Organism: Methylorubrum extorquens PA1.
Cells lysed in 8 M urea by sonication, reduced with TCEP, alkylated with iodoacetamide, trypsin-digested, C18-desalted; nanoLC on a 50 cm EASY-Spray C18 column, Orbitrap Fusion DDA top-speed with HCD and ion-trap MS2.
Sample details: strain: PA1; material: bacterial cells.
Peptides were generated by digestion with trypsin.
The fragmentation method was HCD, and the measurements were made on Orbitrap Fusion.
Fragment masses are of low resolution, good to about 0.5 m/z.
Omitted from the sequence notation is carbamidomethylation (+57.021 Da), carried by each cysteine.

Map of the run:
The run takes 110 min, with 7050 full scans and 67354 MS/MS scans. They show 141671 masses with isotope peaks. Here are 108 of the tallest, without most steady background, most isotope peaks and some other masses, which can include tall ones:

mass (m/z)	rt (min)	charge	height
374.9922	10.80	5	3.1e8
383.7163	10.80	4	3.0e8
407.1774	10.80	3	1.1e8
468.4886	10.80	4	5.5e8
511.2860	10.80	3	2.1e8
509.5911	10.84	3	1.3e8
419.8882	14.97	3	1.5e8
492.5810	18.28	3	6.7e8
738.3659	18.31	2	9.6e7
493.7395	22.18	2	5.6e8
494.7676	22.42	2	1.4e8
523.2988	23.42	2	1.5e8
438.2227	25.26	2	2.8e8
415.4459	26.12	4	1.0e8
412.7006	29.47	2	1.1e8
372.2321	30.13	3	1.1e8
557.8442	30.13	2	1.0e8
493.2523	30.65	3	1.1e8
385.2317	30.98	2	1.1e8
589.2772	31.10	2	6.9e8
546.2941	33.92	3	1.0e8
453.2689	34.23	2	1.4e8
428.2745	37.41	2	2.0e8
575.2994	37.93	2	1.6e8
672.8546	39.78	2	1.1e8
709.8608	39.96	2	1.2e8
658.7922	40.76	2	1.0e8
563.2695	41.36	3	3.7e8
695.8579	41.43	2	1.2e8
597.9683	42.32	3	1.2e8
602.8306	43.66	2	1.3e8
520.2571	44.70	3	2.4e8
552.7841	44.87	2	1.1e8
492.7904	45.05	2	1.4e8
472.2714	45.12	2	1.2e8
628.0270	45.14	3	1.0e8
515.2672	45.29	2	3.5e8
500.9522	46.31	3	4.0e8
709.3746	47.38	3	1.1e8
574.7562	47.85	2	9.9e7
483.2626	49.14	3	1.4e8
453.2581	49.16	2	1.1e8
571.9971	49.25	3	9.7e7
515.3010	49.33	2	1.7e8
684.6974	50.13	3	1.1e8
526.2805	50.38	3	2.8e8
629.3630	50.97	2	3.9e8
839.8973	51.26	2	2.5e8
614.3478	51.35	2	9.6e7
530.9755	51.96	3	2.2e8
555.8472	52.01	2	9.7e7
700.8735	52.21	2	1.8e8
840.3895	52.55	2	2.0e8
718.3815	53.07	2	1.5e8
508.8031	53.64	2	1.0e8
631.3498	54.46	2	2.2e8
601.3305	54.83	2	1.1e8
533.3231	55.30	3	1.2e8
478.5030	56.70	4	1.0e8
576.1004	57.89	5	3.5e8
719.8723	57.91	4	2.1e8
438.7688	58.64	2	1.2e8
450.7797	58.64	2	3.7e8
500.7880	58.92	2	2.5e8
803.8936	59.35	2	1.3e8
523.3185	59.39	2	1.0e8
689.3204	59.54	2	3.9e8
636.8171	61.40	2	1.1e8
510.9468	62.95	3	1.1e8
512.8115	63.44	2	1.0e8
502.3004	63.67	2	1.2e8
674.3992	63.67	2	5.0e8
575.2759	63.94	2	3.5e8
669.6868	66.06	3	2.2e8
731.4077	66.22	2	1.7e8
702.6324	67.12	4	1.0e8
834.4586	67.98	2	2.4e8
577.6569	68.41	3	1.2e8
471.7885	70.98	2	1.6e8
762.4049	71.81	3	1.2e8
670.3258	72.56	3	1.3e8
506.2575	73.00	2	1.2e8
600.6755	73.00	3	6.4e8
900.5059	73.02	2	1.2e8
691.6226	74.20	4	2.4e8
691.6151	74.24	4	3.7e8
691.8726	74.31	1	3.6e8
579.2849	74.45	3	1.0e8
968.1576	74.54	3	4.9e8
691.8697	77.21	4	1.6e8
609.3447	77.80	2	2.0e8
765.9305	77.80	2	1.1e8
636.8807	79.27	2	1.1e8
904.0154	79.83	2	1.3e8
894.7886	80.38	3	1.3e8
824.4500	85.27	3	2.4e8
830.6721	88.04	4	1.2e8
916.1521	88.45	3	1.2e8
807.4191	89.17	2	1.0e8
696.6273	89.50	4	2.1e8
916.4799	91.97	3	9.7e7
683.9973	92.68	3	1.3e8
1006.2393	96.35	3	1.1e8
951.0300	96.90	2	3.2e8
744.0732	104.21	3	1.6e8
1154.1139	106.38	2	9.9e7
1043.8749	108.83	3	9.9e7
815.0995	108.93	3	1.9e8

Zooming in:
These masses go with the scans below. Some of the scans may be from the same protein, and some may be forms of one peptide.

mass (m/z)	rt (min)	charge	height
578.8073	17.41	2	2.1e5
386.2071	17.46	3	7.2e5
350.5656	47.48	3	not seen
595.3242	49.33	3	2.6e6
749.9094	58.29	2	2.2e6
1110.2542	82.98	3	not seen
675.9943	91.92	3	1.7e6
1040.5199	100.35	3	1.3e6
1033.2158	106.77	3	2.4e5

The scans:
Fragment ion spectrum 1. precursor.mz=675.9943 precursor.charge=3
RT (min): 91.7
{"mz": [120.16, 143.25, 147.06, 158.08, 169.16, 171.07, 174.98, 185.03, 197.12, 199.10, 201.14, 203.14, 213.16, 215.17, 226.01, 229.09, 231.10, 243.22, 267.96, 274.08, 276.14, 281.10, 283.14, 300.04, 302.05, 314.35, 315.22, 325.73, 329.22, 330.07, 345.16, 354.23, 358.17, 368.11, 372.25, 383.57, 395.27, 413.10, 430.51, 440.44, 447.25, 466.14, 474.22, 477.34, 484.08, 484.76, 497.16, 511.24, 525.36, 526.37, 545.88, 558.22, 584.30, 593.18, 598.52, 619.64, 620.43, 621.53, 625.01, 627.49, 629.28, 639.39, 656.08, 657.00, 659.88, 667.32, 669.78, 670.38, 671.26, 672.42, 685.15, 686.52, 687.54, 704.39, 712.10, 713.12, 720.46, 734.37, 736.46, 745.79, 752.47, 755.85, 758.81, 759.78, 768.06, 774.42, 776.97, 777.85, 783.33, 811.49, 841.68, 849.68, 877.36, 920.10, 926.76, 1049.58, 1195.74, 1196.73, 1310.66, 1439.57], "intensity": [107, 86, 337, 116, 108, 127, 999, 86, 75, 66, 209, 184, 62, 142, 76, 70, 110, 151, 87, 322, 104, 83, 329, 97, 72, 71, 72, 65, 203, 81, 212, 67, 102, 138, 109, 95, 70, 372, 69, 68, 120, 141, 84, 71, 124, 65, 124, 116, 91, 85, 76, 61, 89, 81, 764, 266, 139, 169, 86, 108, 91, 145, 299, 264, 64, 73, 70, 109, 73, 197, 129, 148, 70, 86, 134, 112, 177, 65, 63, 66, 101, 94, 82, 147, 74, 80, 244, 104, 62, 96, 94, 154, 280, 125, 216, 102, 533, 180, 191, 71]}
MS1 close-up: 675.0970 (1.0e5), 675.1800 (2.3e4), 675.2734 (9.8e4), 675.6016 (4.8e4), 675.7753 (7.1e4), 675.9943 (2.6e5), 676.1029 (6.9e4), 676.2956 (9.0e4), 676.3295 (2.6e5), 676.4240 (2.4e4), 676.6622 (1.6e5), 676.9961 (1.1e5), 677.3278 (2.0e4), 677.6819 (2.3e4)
Fragment assignments: none made
First choice: unassigned

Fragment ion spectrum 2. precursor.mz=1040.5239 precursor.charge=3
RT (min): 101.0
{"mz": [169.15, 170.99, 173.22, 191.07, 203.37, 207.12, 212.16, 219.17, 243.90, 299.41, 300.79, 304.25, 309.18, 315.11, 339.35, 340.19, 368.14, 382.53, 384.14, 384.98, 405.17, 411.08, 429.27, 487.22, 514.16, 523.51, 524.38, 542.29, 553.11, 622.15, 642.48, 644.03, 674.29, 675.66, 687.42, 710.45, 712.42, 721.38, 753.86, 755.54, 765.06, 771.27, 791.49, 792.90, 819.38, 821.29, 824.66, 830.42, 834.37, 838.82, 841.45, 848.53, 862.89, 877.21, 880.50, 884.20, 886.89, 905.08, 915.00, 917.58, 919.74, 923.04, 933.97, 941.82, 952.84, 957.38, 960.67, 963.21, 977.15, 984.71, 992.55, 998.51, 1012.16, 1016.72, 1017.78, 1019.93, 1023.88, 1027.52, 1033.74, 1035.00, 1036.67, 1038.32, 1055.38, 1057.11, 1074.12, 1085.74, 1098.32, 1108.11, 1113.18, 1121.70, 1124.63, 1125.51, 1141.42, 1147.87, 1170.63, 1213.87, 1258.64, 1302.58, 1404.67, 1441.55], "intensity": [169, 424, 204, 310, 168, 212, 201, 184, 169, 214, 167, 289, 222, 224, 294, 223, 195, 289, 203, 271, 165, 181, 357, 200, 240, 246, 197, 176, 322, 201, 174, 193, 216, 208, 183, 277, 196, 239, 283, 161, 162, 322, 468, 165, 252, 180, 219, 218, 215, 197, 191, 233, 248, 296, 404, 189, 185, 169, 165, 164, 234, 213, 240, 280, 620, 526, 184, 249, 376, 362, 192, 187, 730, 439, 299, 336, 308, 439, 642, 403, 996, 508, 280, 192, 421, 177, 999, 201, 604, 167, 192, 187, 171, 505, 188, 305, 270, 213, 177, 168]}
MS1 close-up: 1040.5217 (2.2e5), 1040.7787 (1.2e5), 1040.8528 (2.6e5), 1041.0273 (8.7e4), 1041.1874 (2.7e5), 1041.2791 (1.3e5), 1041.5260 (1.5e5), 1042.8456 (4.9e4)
Fragment assignments: none made
First choice: no confident match

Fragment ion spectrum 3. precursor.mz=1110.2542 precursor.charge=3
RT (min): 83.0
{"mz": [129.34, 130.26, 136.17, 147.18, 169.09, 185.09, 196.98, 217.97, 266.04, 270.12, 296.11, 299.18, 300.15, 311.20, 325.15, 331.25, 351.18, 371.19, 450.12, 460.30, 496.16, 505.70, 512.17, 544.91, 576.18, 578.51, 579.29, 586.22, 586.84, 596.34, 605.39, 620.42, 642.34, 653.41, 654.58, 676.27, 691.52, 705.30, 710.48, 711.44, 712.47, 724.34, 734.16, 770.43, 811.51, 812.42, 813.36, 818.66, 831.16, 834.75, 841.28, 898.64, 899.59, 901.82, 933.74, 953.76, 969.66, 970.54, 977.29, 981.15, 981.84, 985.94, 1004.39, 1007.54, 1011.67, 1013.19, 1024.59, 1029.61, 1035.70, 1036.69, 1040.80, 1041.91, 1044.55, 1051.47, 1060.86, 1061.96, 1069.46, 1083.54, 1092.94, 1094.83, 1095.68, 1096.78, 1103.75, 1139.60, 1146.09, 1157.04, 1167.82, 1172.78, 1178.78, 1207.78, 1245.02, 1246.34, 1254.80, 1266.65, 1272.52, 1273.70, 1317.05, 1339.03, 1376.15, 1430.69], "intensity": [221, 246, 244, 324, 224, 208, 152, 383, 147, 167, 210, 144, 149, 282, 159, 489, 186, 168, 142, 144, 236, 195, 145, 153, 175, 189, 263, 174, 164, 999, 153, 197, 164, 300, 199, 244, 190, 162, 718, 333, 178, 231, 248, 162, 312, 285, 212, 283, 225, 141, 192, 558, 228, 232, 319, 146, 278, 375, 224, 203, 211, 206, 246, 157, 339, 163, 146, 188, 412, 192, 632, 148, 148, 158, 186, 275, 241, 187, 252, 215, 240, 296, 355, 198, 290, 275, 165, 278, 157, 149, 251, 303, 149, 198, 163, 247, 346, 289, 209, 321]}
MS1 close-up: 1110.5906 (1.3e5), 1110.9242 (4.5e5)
Fragment assignments: [(147.18, "y(1) +K"), (331.25, "y(3) +LA"), (596.34, "y(6) +PPA"), (653.41, "y(7) +G"), (710.48, "y(8) +G"), (811.51, "y(9) +T"), (898.64, "y(10) +S"), (969.66, "y(11) +A"), (1040.80, "y(12) +A"), (1139.60, "y(13) +V"), (1024.59, "b(10)"), (1339.03, "b(28) 2+"), (1007.54, "b(10)-NH3"), (1095.68, "b(22) 2+ or y(24)-H2O 2+"), (711.44, "y(8) 13C"), (899.59, "y(10) 13C"), (1041.91, "y(12) 13C")]
First choice: KTAPMPELGVPSESEAAPNVLAVAASTGGPPALAK, probability 0.99
Source protein: Protein-glutamate methylesterase/protein-glutamine glutaminase (cheB, A0AAX3WBL9, Methylorubrum extorquens)

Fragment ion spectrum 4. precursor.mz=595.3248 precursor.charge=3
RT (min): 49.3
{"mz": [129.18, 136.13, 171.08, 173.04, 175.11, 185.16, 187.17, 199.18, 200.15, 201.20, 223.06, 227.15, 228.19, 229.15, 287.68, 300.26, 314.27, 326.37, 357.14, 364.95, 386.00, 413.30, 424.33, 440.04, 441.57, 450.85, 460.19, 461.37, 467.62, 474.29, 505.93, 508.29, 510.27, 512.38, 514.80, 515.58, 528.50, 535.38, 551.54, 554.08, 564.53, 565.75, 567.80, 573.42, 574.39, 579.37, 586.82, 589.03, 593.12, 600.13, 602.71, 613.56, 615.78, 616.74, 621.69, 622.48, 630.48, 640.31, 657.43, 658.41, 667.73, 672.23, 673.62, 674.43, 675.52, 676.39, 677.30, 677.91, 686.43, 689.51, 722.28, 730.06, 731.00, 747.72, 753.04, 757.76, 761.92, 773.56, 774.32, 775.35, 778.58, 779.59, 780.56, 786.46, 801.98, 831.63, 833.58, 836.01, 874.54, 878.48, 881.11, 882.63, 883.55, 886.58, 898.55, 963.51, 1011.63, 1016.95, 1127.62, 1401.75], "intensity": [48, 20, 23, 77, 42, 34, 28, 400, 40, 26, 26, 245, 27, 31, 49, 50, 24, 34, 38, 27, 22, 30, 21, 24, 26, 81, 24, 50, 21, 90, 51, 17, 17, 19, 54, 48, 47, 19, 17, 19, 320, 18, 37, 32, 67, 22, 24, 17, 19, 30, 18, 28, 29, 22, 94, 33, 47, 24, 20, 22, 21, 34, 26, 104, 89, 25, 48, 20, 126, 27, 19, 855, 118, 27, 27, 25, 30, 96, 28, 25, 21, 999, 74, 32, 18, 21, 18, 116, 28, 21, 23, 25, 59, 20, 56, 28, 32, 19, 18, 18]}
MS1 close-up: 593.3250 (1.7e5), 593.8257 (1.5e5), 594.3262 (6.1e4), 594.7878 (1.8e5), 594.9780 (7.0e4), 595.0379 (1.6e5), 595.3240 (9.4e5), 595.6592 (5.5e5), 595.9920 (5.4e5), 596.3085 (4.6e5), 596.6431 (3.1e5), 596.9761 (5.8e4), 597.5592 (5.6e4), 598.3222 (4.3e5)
Fragment assignments: [(175.11, "y(1) +R"), (460.19, "y(3) +RE"), (573.42, "y(4) +L"), (674.43, "y(5) +T"), (450.85, "y(7) 2+ +PE"), (514.80, "y(8) 2+ +Q"), (1127.62, "y(9) +V"), (564.53, "y(9) 2+"), (621.69, "y(10) 2+ +D"), (686.43, "y(11) 2+ +E"), (730.06, "y(12) 2+ +S"), (779.59, "y(13) 2+ +V"), (836.01, "y(14) 2+ +L"), (227.15, "b(2) +LL"), (326.37, "b(3) +V"), (413.30, "b(4) +S"), (786.46, "y(6)-NH3"), (199.18, "a(2)")]
First choice: LLVSEDVQPETLRER, probability 0.99
Source protein: AAA+ ATPase domain-containing protein (TK0001_0669, A0A2N9AIX1, Methylorubrum extorquens)

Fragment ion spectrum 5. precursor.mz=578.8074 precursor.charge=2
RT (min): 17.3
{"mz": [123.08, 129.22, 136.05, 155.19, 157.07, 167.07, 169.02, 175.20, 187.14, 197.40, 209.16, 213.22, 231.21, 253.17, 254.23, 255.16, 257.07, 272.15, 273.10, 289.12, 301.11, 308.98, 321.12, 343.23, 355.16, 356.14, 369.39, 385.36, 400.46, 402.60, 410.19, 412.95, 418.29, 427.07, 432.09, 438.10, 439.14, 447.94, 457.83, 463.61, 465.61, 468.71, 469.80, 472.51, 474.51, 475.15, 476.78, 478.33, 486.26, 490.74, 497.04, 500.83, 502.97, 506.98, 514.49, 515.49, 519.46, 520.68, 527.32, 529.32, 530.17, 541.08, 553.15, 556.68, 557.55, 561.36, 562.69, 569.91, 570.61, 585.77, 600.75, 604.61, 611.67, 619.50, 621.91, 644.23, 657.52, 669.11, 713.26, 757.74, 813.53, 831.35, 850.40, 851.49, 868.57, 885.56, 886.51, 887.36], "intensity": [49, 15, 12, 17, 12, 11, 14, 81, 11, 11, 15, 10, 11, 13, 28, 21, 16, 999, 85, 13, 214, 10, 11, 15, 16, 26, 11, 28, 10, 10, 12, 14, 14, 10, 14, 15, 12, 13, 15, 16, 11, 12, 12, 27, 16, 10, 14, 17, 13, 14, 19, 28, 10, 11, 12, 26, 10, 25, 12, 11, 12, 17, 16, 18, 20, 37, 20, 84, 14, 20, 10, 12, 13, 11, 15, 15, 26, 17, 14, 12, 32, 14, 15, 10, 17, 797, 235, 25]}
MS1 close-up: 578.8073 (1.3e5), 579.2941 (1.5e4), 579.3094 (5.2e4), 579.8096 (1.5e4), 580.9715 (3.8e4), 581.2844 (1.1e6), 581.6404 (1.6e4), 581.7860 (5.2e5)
Fragment assignments: [(175.20, "y(1) +R"), (272.15, "y(2) +P"), (557.55, "y(5) +LGD"), (385.36, "b(3) +LRD"), (472.51, "b(4) +S"), (301.11, "b(5) 2+ +Q"), (885.56, "b(8) +LGD"), (254.23, "y(2)-H2O"), (569.91, "precursor-H2O 2+"), (886.51, "b(8) 13C")]
First choice: LRDSQLGDPR, probability 0.99
Source protein: AAA+ ATPase domain-containing protein (TK0001_0669, A0A2N9AIX1, Methylorubrum extorquens)

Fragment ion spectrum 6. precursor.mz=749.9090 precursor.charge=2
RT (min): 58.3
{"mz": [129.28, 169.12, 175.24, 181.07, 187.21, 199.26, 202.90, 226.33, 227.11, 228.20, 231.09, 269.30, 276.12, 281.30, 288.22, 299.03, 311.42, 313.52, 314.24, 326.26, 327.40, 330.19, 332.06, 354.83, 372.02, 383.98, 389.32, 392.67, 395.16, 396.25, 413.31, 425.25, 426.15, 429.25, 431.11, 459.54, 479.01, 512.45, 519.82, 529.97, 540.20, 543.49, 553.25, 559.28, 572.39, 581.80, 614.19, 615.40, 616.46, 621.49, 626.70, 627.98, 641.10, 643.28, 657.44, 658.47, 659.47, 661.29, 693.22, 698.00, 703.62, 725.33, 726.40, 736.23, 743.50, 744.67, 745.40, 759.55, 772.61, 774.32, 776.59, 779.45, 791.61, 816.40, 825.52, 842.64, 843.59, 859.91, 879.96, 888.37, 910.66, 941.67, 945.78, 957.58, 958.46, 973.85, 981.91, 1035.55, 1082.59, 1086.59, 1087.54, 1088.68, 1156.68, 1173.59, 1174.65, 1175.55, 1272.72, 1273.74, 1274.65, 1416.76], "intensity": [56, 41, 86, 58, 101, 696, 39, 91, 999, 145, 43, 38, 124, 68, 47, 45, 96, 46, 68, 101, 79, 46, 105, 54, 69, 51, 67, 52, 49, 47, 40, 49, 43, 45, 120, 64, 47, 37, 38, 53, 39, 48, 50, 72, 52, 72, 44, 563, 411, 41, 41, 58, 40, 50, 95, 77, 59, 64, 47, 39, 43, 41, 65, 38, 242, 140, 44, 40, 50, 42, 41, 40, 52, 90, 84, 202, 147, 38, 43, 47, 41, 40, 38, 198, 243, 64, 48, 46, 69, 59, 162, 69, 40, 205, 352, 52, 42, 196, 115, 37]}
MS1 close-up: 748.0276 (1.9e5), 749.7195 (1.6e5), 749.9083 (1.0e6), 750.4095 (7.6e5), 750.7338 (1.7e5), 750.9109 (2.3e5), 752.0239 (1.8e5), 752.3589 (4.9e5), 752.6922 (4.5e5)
Compared with scan 4, the neutral mass is about 285.15 Da lighter. Recurring here: scan 4's b(2), b(3), b(4) and y(1). Moved by the same mass: that scan's y(4) to 288.22 (y(2) here), y(5) to 389.32 (y(3) here), y(9) to 842.64 (y(7) here).
Fragment assignments: [(175.24, "y(1) +R"), (288.22, "y(2) +L"), (389.32, "y(3) +T"), (615.40, "y(5) +PE"), (743.50, "y(6) +Q"), (842.64, "y(7) +V"), (957.58, "y(8) +D"), (1086.59, "y(9) +E"), (1173.59, "y(10) +S"), (1272.72, "y(11) +V"), (227.11, "b(2) +LL"), (326.26, "b(3) +V"), (413.31, "b(4) +S"), (657.44, "b(6) +ED"), (726.40, "y(6)-NH3"), (825.52, "y(7)-NH3"), (1156.68, "y(10)-NH3"), (199.26, "a(2)"), (1082.59, "a(10)"), (744.67, "y(6) 13C")]
First choice: LLVSEDVQPETLR, probability 0.99
Source protein: AAA+ ATPase domain-containing protein (TK0001_0669, A0A2N9AIX1, Methylorubrum extorquens)

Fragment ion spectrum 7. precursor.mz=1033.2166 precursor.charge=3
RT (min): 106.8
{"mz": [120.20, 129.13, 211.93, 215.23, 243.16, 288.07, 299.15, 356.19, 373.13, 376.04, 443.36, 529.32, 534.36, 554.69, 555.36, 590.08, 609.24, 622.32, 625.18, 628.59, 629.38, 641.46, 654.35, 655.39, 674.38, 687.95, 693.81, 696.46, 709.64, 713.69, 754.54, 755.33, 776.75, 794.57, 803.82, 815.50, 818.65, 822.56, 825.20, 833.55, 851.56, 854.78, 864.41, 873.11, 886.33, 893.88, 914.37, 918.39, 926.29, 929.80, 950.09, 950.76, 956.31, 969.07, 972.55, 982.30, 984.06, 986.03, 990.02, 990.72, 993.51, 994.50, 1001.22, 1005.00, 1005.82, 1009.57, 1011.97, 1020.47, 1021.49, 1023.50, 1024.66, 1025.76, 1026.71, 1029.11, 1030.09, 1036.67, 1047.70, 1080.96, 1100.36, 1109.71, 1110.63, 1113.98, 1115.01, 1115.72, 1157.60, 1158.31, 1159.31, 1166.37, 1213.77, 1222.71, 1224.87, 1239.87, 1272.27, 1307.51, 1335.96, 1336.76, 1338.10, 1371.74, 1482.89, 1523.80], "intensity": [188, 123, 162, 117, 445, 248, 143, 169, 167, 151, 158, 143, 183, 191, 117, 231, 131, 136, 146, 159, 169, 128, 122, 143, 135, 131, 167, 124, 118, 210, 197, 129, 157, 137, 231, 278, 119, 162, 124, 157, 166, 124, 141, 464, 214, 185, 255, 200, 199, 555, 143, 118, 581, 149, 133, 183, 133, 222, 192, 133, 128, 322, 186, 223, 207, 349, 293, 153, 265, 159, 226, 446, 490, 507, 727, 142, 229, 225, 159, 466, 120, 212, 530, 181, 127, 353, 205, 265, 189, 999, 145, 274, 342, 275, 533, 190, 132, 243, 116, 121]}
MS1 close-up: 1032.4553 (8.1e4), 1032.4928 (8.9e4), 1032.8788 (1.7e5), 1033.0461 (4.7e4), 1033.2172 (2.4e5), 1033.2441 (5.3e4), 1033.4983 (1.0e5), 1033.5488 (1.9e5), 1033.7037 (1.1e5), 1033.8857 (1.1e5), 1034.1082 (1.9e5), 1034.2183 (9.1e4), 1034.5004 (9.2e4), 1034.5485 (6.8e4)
Fragment assignments: [(288.07, "y(2) +IR"), (534.36, "y(4) +MD"), (833.55, "y(7) +VIS"), (822.56, "y(14) 2+"), (893.88, "y(16) 2+ +AA"), (950.09, "y(17) 2+ +L"), (986.03, "y(18) 2+ +A"), (1113.98, "y(21) 2+ +GEA"), (1157.60, "y(22) 2+ +S"), (1307.51, "y(25) 2+ +AVE"), (1335.96, "y(26) 2+ +G"), (243.16, "b(2) +LE"), (356.19, "b(3) +L"), (555.36, "b(6) +AGA"), (654.35, "b(7) +V"), (1026.71, "b(21) 2+"), (215.23, "a(2)"), (815.50, "y(7)-H2O or y(23) 3+")]
First choice: LELAGAVESGEAALAAIETVRPDVISMDIR via the M+1 peak, probability 0.99
Source protein: Protein-glutamate methylesterase/protein-glutamine glutaminase (cheB, A0AAX3WBL9, Methylorubrum extorquens)

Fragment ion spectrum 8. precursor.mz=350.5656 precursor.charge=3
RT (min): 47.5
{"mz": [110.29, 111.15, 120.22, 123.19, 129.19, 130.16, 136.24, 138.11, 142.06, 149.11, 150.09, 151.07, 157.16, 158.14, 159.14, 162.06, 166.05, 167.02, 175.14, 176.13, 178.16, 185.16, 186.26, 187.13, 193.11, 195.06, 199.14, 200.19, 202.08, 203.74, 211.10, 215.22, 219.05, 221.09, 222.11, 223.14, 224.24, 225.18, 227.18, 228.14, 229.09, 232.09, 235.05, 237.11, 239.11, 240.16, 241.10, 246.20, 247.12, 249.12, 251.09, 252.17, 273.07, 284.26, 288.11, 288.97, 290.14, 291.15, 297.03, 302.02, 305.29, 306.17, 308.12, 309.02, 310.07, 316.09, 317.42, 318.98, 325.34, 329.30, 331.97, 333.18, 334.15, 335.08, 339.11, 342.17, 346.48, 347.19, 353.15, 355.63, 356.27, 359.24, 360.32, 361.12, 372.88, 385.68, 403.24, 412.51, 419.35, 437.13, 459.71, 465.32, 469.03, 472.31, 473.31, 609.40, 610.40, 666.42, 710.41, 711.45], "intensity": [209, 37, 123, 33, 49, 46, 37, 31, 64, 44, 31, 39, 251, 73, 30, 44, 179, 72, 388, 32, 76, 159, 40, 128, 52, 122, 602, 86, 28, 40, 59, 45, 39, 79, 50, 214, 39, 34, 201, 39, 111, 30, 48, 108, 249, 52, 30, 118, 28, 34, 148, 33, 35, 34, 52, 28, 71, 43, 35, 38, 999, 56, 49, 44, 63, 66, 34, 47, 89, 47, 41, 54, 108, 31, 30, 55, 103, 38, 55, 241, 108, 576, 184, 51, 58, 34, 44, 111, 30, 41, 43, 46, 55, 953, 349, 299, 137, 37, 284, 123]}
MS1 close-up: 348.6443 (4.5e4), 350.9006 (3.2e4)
Fragment assignments: [(175.14, "y(1) +R"), (246.20, "y(2) +A"), (359.24, "y(3) +I"), (472.31, "y(4) +I"), (609.40, "y(5) +H"), (305.29, "y(5) 2+"), (710.41, "y(6) +T"), (355.63, "y(6) 2+"), (412.51, "y(7) 2+ +L"), (227.18, "b(2) +IL"), (346.48, "b(6) 2+"), (157.16, "y(1)-H2O"), (229.09, "y(2)-NH3"), (199.14, "a(2)"), (360.32, "y(3) 13C"), (473.31, "y(4) 13C"), (610.40, "y(5) 13C"), (711.45, "y(6) 13C")]
First choice: ILLTHIIAR, probability 0.99
Source protein: Protein-glutamate methylesterase/protein-glutamine glutaminase (cheB, A0AAX3WBL9, Methylorubrum extorquens)

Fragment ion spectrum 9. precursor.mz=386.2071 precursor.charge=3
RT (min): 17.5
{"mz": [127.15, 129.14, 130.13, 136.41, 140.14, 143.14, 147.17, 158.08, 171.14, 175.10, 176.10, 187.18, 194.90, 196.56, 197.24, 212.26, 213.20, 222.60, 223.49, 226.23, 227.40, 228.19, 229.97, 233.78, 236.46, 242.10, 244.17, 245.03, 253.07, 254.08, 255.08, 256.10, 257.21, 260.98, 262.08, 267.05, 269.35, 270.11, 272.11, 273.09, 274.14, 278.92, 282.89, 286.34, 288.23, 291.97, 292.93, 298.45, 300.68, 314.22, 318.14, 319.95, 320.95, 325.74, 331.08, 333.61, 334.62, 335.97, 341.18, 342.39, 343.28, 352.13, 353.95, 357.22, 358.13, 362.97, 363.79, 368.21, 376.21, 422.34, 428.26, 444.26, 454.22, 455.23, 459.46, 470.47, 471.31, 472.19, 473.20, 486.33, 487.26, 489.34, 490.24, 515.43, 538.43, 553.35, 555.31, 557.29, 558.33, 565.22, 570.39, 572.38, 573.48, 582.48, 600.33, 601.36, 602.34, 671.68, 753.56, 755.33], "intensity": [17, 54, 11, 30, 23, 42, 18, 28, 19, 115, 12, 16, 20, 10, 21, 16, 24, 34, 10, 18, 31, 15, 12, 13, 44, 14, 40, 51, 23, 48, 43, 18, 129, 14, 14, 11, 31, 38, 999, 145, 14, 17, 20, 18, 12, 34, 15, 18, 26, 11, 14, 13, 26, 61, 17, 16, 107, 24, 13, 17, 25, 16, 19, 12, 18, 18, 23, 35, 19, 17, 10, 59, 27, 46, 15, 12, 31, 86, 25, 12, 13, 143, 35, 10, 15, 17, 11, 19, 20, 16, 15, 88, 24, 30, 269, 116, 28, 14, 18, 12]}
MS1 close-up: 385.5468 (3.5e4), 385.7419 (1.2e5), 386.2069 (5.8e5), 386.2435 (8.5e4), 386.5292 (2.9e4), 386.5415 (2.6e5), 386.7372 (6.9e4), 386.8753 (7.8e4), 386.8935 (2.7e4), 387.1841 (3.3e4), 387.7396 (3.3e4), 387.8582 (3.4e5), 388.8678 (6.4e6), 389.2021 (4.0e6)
Same neutral mass as scan 5, at another charge and at about the same time. Shared peaks include that scan's b(4), b(5) 2+, y(1) and y(2).
Fragment assignments: [(175.10, "y(1) +R"), (272.11, "y(2) +P"), (222.60, "y(4) 2+ +GD"), (343.28, "y(6) 2+ +QL"), (270.11, "b(2) +LR"), (472.19, "b(4) +DS"), (600.33, "b(5) +Q"), (300.68, "b(5) 2+"), (158.08, "y(1)-NH3"), (254.08, "y(2)-H2O"), (454.22, "b(4)-H2O"), (455.23, "b(4)-NH3"), (334.62, "y(6)-NH3 2+ or y(6)-H2O 2+"), (473.20, "b(4) 13C"), (601.36, "b(5) 13C")]
First choice: LRDSQLGDPR, probability 0.99
Source protein: AAA+ ATPase domain-containing protein (TK0001_0669, A0A2N9AIX1, Methylorubrum extorquens)

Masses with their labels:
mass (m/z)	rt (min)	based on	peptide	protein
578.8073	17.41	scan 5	LRDSQLGDPR	AAA+ ATPase domain-containing protein (A0A2N9AIX1)
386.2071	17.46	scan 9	LRDSQLGDPR	AAA+ ATPase domain-containing protein (A0A2N9AIX1)
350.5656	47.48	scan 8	ILLTHIIAR	cheB
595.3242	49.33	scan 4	LLVSEDVQPETLRER	AAA+ ATPase domain-containing protein (A0A2N9AIX1)
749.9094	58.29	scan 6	LLVSEDVQPETLR	AAA+ ATPase domain-containing protein (A0A2N9AIX1)
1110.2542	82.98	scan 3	KTAPMPELGVPSESEAAPNVLAVAASTGGPPALAK	cheB
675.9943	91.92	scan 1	unassigned	-
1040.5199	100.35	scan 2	unassigned	-
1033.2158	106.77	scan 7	LELAGAVESGEAALAAIETVRPDVISMDIR via the M+1 peak	cheB

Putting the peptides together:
- Scans 3, 7 and 8: 3 peptides of Protein-glutamate methylesterase/protein-glutamine glutaminase (cheB, A0AAX3WBL9, Methylorubrum extorquens). These scans cover residues 23-31, 35-64 and 156-190 of its 361 residues.
- Scans 4, 5, 6 and 9: 3 peptides of AAA+ ATPase domain-containing protein (TK0001_0669, A0A2N9AIX1, Methylorubrum extorquens). These scans cover residues 78-87 and 232-246 of its 283 residues.